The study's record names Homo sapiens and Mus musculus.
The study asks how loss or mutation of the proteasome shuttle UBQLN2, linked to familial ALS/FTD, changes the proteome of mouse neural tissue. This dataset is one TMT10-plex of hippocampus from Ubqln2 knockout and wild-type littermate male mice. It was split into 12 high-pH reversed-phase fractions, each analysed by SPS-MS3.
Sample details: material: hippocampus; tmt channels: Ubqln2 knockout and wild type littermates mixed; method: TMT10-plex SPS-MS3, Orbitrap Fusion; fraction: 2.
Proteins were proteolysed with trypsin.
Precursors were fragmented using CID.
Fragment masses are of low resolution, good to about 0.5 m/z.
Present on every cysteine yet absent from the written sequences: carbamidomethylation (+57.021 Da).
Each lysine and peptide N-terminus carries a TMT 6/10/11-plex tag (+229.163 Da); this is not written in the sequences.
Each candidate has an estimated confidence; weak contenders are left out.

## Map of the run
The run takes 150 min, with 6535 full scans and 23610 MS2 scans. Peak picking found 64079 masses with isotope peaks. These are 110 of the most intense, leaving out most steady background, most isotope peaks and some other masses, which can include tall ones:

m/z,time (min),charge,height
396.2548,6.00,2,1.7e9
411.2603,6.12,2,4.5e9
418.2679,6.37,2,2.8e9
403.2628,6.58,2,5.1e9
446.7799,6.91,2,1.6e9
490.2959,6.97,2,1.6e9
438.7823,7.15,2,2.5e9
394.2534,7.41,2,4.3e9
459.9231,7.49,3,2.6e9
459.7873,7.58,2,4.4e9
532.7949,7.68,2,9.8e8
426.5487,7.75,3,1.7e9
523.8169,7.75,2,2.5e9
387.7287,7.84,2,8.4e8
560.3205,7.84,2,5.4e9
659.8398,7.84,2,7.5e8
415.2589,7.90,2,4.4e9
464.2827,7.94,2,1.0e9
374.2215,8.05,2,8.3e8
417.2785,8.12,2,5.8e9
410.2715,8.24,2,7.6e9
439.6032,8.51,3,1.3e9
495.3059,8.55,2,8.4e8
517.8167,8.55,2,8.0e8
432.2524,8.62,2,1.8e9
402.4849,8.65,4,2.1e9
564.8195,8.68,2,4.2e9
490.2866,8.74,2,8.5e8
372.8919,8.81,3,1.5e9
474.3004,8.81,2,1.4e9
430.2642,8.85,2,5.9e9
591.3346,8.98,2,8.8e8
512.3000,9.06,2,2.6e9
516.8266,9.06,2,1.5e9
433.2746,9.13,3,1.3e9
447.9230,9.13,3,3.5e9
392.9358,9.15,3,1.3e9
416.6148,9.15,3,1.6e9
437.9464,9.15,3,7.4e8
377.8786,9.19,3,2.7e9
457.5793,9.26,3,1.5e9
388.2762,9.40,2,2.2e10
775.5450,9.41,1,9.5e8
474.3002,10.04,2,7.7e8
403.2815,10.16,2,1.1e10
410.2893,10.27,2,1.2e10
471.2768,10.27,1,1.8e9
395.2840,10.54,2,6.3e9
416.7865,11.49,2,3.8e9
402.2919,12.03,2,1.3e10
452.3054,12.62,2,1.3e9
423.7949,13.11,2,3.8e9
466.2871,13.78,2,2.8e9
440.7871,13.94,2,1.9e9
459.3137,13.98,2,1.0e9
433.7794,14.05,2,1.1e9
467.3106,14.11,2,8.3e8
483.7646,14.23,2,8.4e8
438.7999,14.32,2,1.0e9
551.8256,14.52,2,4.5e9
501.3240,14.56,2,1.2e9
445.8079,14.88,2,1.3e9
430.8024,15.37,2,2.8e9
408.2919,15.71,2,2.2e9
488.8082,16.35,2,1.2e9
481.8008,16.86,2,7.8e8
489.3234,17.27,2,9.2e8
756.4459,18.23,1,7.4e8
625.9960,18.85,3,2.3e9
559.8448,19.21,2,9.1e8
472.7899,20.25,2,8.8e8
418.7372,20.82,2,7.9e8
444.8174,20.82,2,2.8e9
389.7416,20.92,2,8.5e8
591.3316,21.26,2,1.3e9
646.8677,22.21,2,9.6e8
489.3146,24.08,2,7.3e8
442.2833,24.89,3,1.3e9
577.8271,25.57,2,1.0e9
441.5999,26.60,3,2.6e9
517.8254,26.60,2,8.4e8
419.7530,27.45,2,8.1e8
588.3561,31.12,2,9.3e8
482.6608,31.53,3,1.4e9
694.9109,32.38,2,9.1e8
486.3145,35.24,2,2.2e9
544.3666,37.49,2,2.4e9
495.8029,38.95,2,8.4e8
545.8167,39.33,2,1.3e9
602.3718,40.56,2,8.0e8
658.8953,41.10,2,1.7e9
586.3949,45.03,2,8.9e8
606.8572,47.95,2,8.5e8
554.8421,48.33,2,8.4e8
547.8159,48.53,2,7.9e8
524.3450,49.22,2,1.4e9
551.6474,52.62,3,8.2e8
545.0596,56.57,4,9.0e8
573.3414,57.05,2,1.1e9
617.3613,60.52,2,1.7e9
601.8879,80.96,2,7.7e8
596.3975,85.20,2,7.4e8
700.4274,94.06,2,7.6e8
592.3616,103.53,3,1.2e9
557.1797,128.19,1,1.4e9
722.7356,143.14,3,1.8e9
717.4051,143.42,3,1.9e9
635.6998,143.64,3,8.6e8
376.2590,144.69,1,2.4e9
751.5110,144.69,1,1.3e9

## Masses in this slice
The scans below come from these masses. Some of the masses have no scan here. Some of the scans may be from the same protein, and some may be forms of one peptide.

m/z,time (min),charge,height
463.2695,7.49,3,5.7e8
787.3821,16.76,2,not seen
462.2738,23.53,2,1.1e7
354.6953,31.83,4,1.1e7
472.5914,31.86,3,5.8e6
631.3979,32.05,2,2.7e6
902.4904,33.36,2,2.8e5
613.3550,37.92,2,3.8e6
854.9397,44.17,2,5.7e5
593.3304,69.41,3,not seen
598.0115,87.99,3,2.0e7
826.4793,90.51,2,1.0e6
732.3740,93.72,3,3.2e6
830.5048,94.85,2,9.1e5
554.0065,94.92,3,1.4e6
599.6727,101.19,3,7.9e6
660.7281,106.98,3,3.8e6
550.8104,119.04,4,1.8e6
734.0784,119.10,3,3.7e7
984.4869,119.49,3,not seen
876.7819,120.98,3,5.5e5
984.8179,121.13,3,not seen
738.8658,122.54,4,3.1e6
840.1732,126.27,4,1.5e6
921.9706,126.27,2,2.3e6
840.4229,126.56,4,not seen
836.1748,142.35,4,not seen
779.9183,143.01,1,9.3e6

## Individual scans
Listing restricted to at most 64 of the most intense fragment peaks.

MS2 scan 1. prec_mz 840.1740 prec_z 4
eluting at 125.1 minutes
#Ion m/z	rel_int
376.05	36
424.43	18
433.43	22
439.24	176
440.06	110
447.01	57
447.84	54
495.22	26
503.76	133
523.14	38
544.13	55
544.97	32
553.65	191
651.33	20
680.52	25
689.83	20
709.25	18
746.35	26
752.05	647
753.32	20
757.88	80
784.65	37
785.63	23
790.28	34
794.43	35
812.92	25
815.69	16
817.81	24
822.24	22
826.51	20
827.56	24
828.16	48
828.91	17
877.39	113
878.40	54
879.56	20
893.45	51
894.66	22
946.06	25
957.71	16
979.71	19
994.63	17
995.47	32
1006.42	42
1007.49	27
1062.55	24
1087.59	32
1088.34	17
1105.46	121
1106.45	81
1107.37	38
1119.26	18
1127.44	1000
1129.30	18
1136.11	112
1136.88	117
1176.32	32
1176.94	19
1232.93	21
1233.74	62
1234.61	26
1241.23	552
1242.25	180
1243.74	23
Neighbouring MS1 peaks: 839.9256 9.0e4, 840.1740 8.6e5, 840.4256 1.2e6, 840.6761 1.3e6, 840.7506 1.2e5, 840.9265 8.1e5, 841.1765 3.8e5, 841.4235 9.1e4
Ranking: {"SSEM[Oxidation]NVLVPQDDDYREFPIPEQFK": "probable"}
Protein: Adenylyl cyclase-associated protein 2 (Cap2, Q9CYT6)
Assigned peaks:
439.24  y5++
503.76  b7++
651.33  y3
752.05  y16+++
877.39  y5
878.40  y5 13C
1006.42  b7
1007.49  b7 13C
1062.55  b16++
1087.59  y7
1105.46  b8
1106.45  b8 13C
1127.44  y16++
1136.11  b17++
1241.23  b19++

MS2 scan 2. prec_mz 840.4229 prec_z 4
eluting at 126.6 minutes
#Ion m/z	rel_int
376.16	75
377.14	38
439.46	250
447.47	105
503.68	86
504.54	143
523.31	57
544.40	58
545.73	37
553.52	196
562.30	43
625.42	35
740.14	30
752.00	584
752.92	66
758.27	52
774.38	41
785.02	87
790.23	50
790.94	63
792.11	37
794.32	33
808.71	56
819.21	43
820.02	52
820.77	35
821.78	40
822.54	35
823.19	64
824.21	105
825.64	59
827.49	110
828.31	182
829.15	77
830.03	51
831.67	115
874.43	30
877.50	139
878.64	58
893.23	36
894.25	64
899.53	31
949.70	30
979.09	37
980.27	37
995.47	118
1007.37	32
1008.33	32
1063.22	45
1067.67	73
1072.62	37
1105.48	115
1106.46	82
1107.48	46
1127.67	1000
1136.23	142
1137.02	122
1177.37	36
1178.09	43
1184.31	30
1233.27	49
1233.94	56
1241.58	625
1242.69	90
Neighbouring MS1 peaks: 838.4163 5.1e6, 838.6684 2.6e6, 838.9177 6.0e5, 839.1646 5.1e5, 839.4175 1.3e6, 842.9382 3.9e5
Ranking: {"SSEM[Oxidation]NVLVPQ[Deamidated]DDDYREFPIPEQFK": "possible", "SSEM[Oxidation]NVLVPQDDDYREFPIPEQFK via the M+1 peak": "unlikely", "SSEM[Oxidation]N[Deamidated]VLVPQDDDYREFPIPEQFK": "unlikely"}
Protein: Adenylyl cyclase-associated protein 2 (Cap2, Q9CYT6), if the peptide is right
Assigned peaks (best match):
439.46  y5++
447.47  b6++
503.68  b7++
523.31  y2
553.52  b8++
752.00  y16+++
785.02  y17+++
794.32  b5
877.50  y5
878.64  y5 13C
893.23  b6
899.53  y12++
1105.48  b8
1106.46  b8 13C
1127.67  y16++
1136.23  b17++
1241.58  b19++

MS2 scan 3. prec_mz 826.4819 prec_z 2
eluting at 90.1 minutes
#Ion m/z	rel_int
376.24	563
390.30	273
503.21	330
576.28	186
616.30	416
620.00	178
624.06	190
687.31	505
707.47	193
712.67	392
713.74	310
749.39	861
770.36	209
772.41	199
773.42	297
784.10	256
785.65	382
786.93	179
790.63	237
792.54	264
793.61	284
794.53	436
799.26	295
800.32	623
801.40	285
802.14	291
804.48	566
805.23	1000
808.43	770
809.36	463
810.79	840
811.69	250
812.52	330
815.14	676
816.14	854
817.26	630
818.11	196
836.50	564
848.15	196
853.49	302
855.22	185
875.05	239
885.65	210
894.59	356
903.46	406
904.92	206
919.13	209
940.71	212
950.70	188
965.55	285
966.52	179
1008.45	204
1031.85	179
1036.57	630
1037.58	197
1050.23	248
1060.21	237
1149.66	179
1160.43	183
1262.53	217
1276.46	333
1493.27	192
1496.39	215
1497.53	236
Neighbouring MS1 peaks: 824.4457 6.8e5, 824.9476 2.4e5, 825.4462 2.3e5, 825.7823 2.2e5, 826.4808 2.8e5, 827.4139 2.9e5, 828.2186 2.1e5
Ranking: {"CLLAESPYIK": "confident"}
Protein: AP-3 complex subunit delta-1 (Ap3d1, O54774)
Assigned peaks:
376.24  y1
503.21  b2
616.30  b3
687.31  b4
749.39  y4
836.50  y5
903.46  b6
965.55  y6
966.52  y6 13C
1036.57  y7
1037.58  y7 13C
1149.66  y8

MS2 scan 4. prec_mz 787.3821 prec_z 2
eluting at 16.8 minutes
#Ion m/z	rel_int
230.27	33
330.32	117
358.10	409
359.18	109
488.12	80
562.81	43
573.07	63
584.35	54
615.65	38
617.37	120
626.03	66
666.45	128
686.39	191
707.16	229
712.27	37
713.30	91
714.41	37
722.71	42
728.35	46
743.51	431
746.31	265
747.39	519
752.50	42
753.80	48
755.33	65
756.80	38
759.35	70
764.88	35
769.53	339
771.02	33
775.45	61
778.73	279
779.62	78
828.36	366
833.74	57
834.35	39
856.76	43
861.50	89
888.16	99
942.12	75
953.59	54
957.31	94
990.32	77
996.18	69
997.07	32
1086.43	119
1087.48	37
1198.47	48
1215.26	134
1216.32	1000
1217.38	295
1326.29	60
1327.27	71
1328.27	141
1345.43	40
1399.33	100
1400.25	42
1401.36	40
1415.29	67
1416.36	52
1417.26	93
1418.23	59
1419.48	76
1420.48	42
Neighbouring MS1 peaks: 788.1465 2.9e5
Ranking: {"QPEEDEEELAR": "confident"}
Protein: AP-3 complex subunit delta-1 (Ap3d1, O54774)
Assigned peaks:
330.32  a1
358.10  b1
488.12  y4
584.35  b3
617.37  y5
713.30  b4
714.41  b4 13C
728.35  y6-H2O
746.31  y6
828.36  b5
861.50  y7
957.31  b6
990.32  y8
1086.43  b7
1087.48  b7 13C
1215.26  b8
1216.32  y10
1217.38  y10 13C
1328.27  b9
1399.33  b10
1400.25  b10 13C

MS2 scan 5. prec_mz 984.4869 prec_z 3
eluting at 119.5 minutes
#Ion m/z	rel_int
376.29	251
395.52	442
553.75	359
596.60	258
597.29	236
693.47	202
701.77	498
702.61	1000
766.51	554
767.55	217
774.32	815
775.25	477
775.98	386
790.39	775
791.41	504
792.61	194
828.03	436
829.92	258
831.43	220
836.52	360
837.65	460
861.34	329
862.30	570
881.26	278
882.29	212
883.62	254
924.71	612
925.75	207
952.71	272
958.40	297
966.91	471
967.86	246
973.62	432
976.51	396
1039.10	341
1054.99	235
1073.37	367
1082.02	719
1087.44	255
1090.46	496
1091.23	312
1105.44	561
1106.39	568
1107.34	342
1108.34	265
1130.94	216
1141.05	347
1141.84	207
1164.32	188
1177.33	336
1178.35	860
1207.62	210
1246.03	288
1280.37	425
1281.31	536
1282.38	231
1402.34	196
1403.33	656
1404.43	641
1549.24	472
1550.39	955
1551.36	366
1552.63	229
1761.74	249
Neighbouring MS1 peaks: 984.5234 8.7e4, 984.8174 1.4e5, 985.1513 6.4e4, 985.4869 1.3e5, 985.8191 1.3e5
Ranking: {"YAYFN[Deamidated]GCSSPTAPLSPMSPPGYK": "likely"}
Protein: Gap junction alpha-1 protein (Gja1, P23242), if the peptide is right
Assigned peaks:
376.29  y1
597.29  b8++ or y9++
701.77  y11++
774.32  b4
790.39  y5
791.41  y5 13C
836.52  y14++
1087.44  y8-H2O
1105.44  y8
1106.39  b7
1107.34  b7 13C
1178.35  b20++
1280.37  b9 or y22++

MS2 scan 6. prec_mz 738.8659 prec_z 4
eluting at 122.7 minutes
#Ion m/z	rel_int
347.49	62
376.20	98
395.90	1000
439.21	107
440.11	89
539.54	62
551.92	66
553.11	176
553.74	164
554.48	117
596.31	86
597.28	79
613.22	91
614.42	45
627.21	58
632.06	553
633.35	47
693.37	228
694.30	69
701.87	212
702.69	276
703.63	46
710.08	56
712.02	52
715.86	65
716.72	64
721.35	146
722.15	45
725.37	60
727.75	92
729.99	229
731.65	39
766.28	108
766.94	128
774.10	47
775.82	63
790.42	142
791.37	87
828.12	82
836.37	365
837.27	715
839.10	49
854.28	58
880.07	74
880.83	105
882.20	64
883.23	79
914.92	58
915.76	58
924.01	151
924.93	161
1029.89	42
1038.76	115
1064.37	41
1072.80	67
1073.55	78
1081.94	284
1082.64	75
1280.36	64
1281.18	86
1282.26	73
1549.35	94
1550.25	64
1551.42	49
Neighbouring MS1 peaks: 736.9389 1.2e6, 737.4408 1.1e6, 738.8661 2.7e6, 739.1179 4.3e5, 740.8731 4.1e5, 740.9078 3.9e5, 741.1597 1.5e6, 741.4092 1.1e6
Ranking: {"YAYFN[Deamidated]GCSSPTAPLSPMSPPGYK via the M+1 peak": "probable"}
Protein: Gap junction alpha-1 protein (Gja1, P23242)
Assigned peaks:
376.20  y1
395.90  y5++
439.21  y6++
553.74  b7++ or y8++
596.31  y3
627.21  b3
693.37  y4
694.30  y4 13C
701.87  y11++
766.28  b12-H2O++
790.42  y5
791.37  y5 13C
836.37  y14++
880.07  y15++
880.83  b14++
1081.94  b18++

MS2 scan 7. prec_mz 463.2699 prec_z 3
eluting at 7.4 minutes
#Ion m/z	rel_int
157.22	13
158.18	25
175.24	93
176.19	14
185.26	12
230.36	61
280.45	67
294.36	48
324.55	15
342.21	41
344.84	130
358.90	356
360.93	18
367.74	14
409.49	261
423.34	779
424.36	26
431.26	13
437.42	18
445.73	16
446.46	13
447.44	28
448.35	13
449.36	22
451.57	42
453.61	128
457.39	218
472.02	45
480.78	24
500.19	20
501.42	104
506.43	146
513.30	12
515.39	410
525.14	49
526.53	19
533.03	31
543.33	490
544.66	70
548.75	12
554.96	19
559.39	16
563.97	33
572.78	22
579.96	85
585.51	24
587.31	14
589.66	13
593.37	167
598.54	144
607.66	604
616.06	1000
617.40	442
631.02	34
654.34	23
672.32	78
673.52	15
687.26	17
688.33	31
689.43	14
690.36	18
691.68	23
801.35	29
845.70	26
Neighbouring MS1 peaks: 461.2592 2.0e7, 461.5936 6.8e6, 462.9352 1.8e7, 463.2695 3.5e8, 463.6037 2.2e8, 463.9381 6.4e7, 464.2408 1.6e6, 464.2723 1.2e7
Ranking: {"KEEPSPSR": "confident"}
Protein: Adenylyl cyclase-associated protein 2 (Cap2, Q9CYT6)
Assigned peaks:
158.18  y1-NH3
175.24  y1
294.36  b1++
342.21  y3-NH3
358.90  b2++
423.34  b3++
457.39  p-H2O+++
472.02  b4++
506.43  b5-H2O++
515.39  b5++
543.33  y5
563.97  b6++
598.54  b7-H2O++
607.66  b7++
654.34  y6-H2O
672.32  y6
801.35  y7
845.70  b3

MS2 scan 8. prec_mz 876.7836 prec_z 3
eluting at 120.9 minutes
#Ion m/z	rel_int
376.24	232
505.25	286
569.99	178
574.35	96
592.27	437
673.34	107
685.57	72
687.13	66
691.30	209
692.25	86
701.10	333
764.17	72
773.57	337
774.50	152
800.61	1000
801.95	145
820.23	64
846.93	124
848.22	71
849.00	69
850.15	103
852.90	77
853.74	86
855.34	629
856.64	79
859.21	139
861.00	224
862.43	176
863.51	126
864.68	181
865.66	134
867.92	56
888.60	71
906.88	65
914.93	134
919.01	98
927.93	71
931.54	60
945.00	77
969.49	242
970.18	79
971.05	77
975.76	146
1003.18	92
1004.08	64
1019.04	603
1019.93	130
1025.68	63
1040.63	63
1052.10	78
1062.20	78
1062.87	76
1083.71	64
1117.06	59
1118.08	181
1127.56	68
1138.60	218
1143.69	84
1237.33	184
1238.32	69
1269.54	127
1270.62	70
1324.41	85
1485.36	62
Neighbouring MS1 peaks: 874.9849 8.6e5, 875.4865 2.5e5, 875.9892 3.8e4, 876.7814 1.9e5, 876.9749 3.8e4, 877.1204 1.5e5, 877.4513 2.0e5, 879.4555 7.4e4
Ranking: {"QSEIIPQLMSECEYVSEK": "confident"}
Protein: Homer protein homolog 2 (Homer2, Q9QWW1)
Assigned peaks:
376.24  y1
505.25  y2
569.99  b8++
574.35  b3 or y3-H2O
592.27  y3
673.34  y4-H2O
691.30  y4
692.25  y4 13C
914.93  y13++
969.49  b14++
1019.04  b15++
1118.08  b17-H2O++
1138.60  b8
1143.69  y7
1269.54  b9
1270.62  b9 13C

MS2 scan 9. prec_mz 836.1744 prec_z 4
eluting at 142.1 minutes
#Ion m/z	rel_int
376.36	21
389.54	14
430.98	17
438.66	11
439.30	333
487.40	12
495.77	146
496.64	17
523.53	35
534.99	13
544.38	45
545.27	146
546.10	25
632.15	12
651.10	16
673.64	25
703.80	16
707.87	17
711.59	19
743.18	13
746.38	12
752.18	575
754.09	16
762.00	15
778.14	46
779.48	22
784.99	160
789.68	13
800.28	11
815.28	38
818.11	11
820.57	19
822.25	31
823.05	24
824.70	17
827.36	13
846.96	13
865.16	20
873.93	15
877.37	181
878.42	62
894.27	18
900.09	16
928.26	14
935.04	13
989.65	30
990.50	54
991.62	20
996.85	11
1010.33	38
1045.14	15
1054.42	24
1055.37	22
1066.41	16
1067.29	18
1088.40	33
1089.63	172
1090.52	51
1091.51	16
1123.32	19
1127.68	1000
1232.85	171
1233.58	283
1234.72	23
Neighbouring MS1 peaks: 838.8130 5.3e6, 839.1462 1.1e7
Compared with scan 1, this peptide measures about 16.00 Da lighter. The peaks in common include scan 1's y16+++. Moved by the same mass, divided by the ion's charge: that scan's b8 to 1089.63, b16++ to 1054.42.
Ranking: {"SSEMNVLVPQDDDYREFPIPEQFK": "confident"}
Protein: Adenylyl cyclase-associated protein 2 (Cap2, Q9CYT6)
Assigned peaks:
439.30  y5++ or b6++
495.77  y6++ or b7++
523.53  y2
544.38  y7++
545.27  b8++
752.18  y16+++
778.14  b5
784.99  y17+++
877.37  y5 or b6
1054.42  b16++
1089.63  b8
1090.52  b8 13C
1232.85  b19++ or y18++

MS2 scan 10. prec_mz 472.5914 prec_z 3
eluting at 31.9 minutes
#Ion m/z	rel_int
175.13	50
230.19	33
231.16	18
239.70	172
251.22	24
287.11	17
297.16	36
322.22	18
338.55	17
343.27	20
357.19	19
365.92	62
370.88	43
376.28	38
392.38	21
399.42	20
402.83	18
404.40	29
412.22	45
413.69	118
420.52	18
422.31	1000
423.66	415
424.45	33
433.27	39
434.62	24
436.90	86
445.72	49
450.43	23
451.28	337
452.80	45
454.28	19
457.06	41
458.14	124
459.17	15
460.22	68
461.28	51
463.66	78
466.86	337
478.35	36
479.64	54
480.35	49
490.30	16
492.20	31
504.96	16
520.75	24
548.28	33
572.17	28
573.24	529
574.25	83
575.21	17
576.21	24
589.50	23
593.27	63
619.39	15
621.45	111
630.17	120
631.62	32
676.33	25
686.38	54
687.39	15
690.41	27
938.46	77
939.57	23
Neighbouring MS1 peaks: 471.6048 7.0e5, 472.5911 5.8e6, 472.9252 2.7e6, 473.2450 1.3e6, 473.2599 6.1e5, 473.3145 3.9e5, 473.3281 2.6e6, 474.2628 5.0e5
Ranking: {"IDDLHDFRR": "confident"}
Protein: Homer protein homolog 2 (Homer2, Q9QWW1)
Assigned peaks:
175.13  y1
239.70  y3++
297.16  y4++
343.27  b1
412.22  b5++
413.69  y6-NH3++ or y6-H2O++
422.31  y6++
458.14  b2
459.17  b2 13C
460.22  y3-H2O
466.86  p-H2O+++
478.35  y3
479.64  y7++
573.24  b3
574.25  b3 13C
576.21  y4-NH3
593.27  y4
621.45  b8++
686.38  b4
687.39  b4 13C
938.46  b6
939.57  b6 13C

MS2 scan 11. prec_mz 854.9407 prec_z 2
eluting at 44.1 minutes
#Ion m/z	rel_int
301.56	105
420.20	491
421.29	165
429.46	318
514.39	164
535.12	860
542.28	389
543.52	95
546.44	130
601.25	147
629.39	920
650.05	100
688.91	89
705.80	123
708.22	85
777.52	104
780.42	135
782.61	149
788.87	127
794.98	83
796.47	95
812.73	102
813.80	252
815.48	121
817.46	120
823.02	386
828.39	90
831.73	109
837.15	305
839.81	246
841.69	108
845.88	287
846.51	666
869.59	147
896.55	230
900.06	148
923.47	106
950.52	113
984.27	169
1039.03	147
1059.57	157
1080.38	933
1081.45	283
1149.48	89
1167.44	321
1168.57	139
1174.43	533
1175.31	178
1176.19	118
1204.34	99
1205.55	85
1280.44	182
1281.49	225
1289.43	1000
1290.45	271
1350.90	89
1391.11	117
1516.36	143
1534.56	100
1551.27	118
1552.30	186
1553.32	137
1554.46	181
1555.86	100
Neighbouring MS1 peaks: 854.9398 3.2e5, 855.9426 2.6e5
Ranking: {"AQLSPGLYDDSSAR": "confident"}
Protein: Nuclear receptor corepressor 1 (Ncor1, Q60974)
Assigned peaks:
420.20  y4
421.29  y4 13C
429.46  b2
514.39  a3
535.12  y5
542.28  b3
601.25  a4
629.39  b4
650.05  y6
708.22  b5-H2O
845.88  p-H2O++
896.55  b7
1059.57  b8
1080.38  y10
1081.45  y10 13C
1149.48  y11-H2O
1167.44  y11
1168.57  y11 13C
1174.43  b9
1175.31  b9 13C
1280.44  y12
1289.43  b10
1290.45  b10 13C
1534.56  b13

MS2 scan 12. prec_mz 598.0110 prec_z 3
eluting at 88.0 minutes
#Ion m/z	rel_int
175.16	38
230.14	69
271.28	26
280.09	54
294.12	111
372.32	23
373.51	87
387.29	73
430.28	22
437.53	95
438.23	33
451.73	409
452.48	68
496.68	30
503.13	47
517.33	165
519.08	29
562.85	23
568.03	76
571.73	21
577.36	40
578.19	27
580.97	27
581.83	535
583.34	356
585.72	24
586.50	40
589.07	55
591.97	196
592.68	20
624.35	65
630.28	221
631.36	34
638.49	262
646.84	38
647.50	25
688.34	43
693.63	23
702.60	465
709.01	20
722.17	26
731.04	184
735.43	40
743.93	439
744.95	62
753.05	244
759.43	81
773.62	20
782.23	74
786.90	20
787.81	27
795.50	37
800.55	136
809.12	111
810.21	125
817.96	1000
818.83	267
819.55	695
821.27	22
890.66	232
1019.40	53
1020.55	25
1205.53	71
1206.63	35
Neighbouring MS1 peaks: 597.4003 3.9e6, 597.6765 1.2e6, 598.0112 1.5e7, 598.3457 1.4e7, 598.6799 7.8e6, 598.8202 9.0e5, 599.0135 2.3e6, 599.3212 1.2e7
Ranking: {"KWEMELQTLR": "confident"}
Protein: Homer protein homolog 2 (Homer2, Q9QWW1)
Assigned peaks:
175.16  y1
294.12  b1++
387.29  b2++
451.73  b3++
517.33  y4
581.83  b5++
591.97  p-H2O+++
630.28  y5
631.36  y5 13C
638.49  b6++
702.60  b7++
743.93  b8-H2O++
753.05  b8++
759.43  y6
773.62  b2
800.55  b9-H2O++
890.66  y7
1019.40  y8
1020.55  y8 13C
1205.53  y9
1206.63  y9 13C

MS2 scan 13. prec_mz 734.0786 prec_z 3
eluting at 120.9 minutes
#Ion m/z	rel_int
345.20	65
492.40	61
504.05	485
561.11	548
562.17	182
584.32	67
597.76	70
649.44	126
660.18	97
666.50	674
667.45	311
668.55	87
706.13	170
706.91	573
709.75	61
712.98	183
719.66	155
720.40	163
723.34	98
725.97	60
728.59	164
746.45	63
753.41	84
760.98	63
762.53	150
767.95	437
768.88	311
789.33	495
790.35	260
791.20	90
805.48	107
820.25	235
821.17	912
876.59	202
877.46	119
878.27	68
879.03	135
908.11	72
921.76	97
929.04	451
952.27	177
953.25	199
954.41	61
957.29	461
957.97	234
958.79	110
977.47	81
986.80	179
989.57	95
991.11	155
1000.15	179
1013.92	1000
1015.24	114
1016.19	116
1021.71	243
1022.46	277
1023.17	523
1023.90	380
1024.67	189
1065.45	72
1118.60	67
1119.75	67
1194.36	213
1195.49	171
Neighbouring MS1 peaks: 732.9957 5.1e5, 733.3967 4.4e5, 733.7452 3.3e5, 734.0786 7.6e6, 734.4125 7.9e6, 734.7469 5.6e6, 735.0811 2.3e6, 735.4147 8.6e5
Ranking: {"DTDVEYLEIARPPLALR": "confident"}
Protein: Leucine-rich glioma-inactivated protein 1 (Lgi1, Q9JIA1)
Assigned peaks:
345.20  b1
504.05  y9++
561.11  b3
562.17  b3 13C
597.76  b8++
660.18  b4
666.50  y6
667.45  y6 13C
706.91  y12++
767.95  b11++
789.33  b5
790.35  b5 13C
805.48  y7-NH3
820.25  y14++
921.76  b14++
952.27  b6
957.29  b15++
1013.92  b16++
1065.45  b7
1118.60  y10-NH3
1194.36  b8
1195.49  b8 13C

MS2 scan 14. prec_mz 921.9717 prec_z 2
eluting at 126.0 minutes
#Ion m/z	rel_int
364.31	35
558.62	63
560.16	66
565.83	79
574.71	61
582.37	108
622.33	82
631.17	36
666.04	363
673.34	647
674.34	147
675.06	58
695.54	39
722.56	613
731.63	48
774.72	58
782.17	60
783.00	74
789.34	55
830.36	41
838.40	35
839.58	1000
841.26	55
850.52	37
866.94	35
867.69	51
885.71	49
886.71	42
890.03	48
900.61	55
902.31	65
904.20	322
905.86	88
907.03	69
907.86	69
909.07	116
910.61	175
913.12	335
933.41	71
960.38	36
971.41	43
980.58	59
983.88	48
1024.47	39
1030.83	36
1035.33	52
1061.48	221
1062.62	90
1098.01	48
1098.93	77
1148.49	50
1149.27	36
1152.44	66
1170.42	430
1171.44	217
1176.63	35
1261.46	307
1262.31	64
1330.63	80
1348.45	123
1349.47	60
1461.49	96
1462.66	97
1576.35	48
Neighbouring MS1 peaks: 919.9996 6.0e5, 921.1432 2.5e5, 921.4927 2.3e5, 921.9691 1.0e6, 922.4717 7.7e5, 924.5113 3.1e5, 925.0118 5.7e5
Ranking: {"SQDLPYQSLSIDTF": "confident"}
Protein: Leucine-rich glioma-inactivated protein 1 (Lgi1, Q9JIA1)
Assigned peaks:
560.16  b3
582.37  y5
673.34  b4
674.34  b4 13C
910.61  y8
913.12  p-H2O++
933.41  b6
1061.48  b7
1062.62  b7 13C
1148.49  b8
1152.44  y10-H2O
1170.42  y10
1171.44  y10 13C
1261.46  b9
1262.31  b9 13C
1330.63  b10-H2O
1348.45  b10
1349.47  b10 13C
1461.49  b11
1462.66  b11 13C

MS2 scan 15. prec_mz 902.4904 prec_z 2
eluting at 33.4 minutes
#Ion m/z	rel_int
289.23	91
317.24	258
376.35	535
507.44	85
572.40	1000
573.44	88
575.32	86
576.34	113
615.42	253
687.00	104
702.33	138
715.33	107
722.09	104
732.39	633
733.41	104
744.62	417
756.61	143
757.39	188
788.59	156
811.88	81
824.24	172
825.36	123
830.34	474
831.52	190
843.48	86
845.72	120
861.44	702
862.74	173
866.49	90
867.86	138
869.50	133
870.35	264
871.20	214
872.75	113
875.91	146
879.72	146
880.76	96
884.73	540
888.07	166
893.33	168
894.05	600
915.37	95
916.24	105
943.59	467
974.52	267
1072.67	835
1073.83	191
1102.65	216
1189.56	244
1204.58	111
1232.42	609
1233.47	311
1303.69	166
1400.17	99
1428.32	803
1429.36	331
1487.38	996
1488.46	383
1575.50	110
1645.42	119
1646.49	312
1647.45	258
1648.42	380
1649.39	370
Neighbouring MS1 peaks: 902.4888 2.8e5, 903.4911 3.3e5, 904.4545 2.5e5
Ranking: {"SPSNSQIECPVK": "confident"}
Protein: Palmitoyltransferase ZDHHC23 (Zdhhc23, Q5Y5T3)
Assigned peaks:
289.23  a1
317.24  b1
376.35  y1
572.40  y3
573.44  y3 13C
615.42  b4
687.00  y10-H2O++
702.33  b5
715.33  y4-NH3
732.39  y4
733.41  y4 13C
744.62  y11++
830.34  b6
831.52  b6 13C
843.48  y5-H2O
861.44  y5
893.33  p-H2O++
943.59  b7
974.52  y6
1072.67  b8
1073.83  b8 13C
1102.65  y7
1189.56  y8
1204.58  a9
1232.42  b9
1233.47  b9 13C
1303.69  y9

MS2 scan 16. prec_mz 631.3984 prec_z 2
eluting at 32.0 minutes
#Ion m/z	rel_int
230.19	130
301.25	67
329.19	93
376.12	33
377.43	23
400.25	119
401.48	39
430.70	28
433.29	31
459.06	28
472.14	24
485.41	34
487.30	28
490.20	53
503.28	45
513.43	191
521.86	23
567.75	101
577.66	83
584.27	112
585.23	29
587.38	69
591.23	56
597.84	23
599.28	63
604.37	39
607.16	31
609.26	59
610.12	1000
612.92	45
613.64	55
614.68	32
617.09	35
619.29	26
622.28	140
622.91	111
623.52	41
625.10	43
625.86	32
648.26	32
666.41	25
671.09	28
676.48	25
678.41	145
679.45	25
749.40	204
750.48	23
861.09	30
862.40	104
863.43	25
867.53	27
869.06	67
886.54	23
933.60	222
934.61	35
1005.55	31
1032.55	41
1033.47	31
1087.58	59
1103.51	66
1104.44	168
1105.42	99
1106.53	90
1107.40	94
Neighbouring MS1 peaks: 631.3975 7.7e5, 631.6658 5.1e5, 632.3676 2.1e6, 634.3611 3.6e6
Ranking: {"VAIASTNK": "confident"}
Protein: Mannosidase, beta A, lysosomal-like (Manbal, A2BGN7)
Assigned peaks:
301.25  a1
329.19  b1
376.12  y1
400.25  b2
485.41  a3
490.20  y2
513.43  b3
584.27  b4
585.23  b4 13C
591.23  y3
622.28  p-H2O++
678.41  y4
679.45  y4 13C
749.40  y5
750.48  y5 13C
862.40  y6
863.43  y6 13C
886.54  b7
933.60  y7
934.61  y7 13C

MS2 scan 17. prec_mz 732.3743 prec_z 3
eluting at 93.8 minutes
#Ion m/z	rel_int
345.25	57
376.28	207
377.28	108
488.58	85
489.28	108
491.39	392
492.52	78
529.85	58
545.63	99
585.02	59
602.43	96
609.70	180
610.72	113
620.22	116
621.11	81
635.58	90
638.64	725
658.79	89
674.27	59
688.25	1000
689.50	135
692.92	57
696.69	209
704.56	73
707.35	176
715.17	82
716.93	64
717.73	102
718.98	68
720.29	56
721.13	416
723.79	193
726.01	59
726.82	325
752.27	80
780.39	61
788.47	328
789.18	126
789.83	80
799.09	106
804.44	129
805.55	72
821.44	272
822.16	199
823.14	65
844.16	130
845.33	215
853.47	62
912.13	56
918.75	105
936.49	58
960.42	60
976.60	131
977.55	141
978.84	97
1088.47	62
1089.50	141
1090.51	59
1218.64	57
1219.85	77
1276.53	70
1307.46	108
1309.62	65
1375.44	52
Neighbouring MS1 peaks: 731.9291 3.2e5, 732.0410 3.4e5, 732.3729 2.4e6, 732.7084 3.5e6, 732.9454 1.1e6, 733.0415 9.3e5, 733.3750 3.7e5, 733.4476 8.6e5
Ranking: {"WSDQVMLEGVNSEDK": "confident"}
Protein: CRK SH3-binding GNRP (Rapgef1, Q3UHC1)
Assigned peaks:
376.28  y1
489.28  y7++
491.39  y2
492.52  y2 13C
545.63  b7++
602.43  y3-H2O
609.70  b8++
620.22  y3
638.64  b9++
688.25  b10++
707.35  y4
788.47  b12++
804.44  y5-NH3
805.55  y5-NH3 13C
821.44  y5
844.16  b13-H2O++
845.33  b5
976.60  b6
977.55  y7
1088.47  y8-H2O
1089.50  b7
1090.51  b7 13C
1218.64  b8

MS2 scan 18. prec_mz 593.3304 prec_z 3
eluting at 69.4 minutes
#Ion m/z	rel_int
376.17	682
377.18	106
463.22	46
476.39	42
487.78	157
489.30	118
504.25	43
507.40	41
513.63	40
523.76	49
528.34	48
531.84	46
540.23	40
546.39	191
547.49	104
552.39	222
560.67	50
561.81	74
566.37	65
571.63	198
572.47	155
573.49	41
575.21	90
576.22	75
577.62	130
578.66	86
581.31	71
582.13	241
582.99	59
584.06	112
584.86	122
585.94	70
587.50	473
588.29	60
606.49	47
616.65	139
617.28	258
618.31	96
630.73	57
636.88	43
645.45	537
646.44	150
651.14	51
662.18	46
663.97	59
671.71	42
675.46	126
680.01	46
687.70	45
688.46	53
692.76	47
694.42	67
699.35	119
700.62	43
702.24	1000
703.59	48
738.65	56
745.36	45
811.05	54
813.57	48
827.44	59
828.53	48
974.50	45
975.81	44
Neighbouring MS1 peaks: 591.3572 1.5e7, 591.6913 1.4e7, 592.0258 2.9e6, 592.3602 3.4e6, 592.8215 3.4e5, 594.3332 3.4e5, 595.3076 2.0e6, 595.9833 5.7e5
Ranking: {"DLLQQM[Oxidation]EEGLK": "confident"}
Protein: LanC-like protein 2 (Lancl2, Q9JJK2)
Assigned peaks:
376.17  y1
377.18  y1 13C
476.39  y6++
487.78  b6++
489.30  y2
540.23  y7++
546.39  y3
552.39  b7++
587.50  p-H2O+++
617.28  b8++
645.45  b9++
675.46  y4
699.35  b4
702.24  b10++
827.44  b5
974.50  b6

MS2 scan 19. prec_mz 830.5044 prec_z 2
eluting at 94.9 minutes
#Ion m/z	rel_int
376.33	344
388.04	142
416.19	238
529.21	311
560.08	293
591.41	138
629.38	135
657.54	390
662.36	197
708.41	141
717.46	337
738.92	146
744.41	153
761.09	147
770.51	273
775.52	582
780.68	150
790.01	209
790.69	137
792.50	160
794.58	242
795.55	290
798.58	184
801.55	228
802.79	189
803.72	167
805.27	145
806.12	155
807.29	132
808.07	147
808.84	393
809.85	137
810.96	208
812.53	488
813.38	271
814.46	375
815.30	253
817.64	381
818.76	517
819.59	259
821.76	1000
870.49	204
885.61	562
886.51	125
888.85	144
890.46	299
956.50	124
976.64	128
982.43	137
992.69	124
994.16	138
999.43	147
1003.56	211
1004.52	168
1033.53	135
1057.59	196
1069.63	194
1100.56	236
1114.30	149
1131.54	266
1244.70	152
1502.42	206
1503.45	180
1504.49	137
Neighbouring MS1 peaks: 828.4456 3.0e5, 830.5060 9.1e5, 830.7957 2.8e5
Ranking: {"SVIQLDLANTK": "confident"}
Protein: Xylosyl- and glucuronyltransferase LARGE1 (Large1, Q9Z1M7)
Assigned peaks:
376.33  y1
416.19  b2
529.21  b3
591.41  y3
629.38  a4
657.54  b4
662.36  y4
770.51  b5
775.52  y5
821.76  p-H2O++
885.61  b6
886.51  b6 13C
890.46  y6
1003.56  y7
1004.52  y7 13C
1069.63  b8
1131.54  y8
1244.70  y9

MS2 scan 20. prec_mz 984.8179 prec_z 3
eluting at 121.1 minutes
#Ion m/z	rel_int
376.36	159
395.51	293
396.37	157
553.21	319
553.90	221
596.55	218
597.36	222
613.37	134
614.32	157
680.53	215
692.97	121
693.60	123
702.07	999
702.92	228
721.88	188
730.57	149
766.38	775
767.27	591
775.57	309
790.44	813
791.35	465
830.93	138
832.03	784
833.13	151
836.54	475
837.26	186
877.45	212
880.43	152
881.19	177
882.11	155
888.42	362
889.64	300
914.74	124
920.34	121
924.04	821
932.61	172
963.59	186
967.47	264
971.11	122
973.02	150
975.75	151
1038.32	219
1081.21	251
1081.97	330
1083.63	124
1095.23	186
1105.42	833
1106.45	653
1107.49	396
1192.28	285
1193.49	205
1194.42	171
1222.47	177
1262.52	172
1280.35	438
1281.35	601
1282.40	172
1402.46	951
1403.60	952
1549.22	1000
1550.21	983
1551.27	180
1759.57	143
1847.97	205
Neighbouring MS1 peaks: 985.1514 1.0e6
Ranking: {"YAYFN[Deamidated]GCSSPTAPLSPMSPPGYK via the M+1 peak": "probable"}
Protein: Gap junction alpha-1 protein (Gja1, P23242)
Assigned peaks:
376.36  y1
395.51  y5++
553.21  y8++
702.07  y11++
730.57  b11-H2O++
766.38  b12-H2O++
775.57  b12++
790.44  y5
791.35  y5 13C
836.54  y14++
877.45  y6
880.43  b14++ or y15++
924.04  b15++
1038.32  b17++
1081.97  b18++
1105.42  y8
1106.45  y8 13C
1192.28  y9
1262.52  b9-H2O
1280.35  b9 or y22++
1402.46  y11
1403.60  y11 13C
1759.57  b14

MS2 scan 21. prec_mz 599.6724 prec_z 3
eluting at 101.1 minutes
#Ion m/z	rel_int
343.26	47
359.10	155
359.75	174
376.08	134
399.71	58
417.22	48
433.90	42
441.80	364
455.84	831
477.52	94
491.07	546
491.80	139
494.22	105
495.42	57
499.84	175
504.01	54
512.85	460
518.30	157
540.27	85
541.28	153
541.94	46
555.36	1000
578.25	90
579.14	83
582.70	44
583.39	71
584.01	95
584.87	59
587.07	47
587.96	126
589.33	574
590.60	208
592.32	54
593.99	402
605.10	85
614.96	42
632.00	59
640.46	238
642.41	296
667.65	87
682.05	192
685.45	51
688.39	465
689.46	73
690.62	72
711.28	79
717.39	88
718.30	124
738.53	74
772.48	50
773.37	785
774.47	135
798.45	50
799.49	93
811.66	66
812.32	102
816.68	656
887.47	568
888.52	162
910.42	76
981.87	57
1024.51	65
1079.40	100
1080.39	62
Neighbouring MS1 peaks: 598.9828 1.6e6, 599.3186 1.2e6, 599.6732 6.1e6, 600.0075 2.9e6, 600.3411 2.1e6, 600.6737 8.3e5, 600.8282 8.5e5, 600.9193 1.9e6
Ranking: {"LWLMHAQVATIER": "confident"}
Protein: Leucine-rich repeat-containing protein 4B (Lrrc4b, P0C192)
Assigned peaks:
343.26  b1
399.71  y7-H2O++
417.22  y3
455.84  b5++
491.07  b6++
512.85  y9++
518.30  y4
555.36  b7++
578.25  y10++
589.33  y5
593.99  p-H2O+++
605.10  b8++
640.46  b9++
642.41  b3
682.05  b10-H2O++
688.39  y6
689.46  y6 13C
738.53  b11-H2O++
773.37  b4
774.47  b4 13C
798.45  y7-H2O
812.32  b12++
887.47  y8
888.52  y8 13C
910.42  b5
1024.51  y9

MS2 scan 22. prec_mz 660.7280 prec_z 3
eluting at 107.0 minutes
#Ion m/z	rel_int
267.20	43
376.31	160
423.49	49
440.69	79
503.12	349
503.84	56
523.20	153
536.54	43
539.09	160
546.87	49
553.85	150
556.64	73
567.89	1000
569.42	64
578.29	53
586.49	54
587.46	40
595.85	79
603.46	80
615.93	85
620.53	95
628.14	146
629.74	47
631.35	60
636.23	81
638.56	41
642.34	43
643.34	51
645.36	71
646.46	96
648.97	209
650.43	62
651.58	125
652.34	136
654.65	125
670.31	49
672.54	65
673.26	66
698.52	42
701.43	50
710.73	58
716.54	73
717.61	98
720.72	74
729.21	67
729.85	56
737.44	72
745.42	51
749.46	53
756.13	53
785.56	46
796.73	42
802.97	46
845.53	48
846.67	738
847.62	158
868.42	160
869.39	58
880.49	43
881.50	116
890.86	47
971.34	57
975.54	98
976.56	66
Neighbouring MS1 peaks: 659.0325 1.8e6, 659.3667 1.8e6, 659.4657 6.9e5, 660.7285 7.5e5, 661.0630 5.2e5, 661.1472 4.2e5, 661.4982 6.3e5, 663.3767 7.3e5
Ranking: {"GPGLNSIHEPLLFK": "confident"}
Protein: Leucine-rich repeat-containing protein 4B (Lrrc4b, P0C192)
Assigned peaks:
376.31  y1
503.12  b8++
523.20  y2
567.89  b9++
636.23  y3
654.65  p-H2O+++
749.46  y4
802.97  b13++
846.67  y5
868.42  b7
869.39  b7 13C
975.54  y6
976.56  y6 13C

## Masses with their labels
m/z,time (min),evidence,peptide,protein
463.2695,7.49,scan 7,KEEPSPSR,Cap2
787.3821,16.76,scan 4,QPEEDEEELAR,Ap3d1
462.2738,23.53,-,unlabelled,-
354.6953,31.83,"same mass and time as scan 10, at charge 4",IDDLHDFRR,Homer2
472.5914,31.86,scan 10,IDDLHDFRR,Homer2
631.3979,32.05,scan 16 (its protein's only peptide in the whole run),VAIASTNK,Manbal (rests on one peptide)
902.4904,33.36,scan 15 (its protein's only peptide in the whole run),SPSNSQIECPVK,Zdhhc23 (rests on one peptide)
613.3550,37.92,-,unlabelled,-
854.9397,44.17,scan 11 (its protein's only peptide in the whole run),AQLSPGLYDDSSAR,Ncor1 (rests on one peptide)
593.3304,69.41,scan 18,DLLQQM[Oxidation]EEGLK,Lancl2
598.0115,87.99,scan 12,KWEMELQTLR,Homer2
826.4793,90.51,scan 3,CLLAESPYIK,Ap3d1
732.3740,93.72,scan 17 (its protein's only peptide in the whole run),WSDQVMLEGVNSEDK,Rapgef1 (rests on one peptide)
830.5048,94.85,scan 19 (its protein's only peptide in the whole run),SVIQLDLANTK,Large1 (rests on one peptide)
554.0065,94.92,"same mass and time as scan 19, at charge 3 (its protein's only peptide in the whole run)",SVIQLDLANTK,Large1 (rests on one peptide)
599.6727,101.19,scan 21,LWLMHAQVATIER,Lrrc4b
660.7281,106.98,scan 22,GPGLNSIHEPLLFK,Lrrc4b
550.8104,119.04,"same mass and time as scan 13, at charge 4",DTDVEYLEIARPPLALR,Lgi1
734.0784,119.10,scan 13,DTDVEYLEIARPPLALR,Lgi1
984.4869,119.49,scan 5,YAYFN[Deamidated]GCSSPTAPLSPMSPPGYK (uncertain),"Gja1, if the peptide is right"
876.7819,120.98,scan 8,QSEIIPQLMSECEYVSEK,Homer2
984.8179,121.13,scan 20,YAYFN[Deamidated]GCSSPTAPLSPMSPPGYK via the M+1 peak,Gja1
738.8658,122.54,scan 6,YAYFN[Deamidated]GCSSPTAPLSPMSPPGYK via the M+1 peak,Gja1
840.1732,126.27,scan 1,SSEM[Oxidation]NVLVPQDDDYREFPIPEQFK,Cap2
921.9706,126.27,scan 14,SQDLPYQSLSIDTF,Lgi1
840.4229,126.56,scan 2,SSEM[Oxidation]NVLVPQ[Deamidated]DDDYREFPIPEQFK (only a guess),"Cap2, if the peptide is right"
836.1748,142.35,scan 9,SSEMNVLVPQDDDYREFPIPEQFK,Cap2
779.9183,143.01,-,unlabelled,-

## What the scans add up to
- Scans 1, 7 and 9: 2 peptides of Adenylyl cyclase-associated protein 2 (Cap2, Q9CYT6). These scans cover residues 253-260 and 436-459 of its 476 residues. Scan 2 may belong here too.
- Scans 3 and 4: 2 peptides of AP-3 complex subunit delta-1 (Ap3d1, O54774). These scans cover residues 657-667 and 969-978 of its 1199 residues.
- Scans 8, 10 and 12: 3 peptides of Homer protein homolog 2 (Homer2, Q9QWW1). These scans cover residues 182-191, 273-290 and 337-345 of its 354 residues.
- Scans 13 and 14: 2 peptides of Leucine-rich glioma-inactivated protein 1 (Lgi1, Q9JIA1). These scans cover residues 229-242 and 379-395 of its 557 residues.
- Scans 21 and 22: 2 peptides of Leucine-rich repeat-containing protein 4B (Lrrc4b, P0C192). These scans cover residues 260-272 and 684-697 of its 709 residues.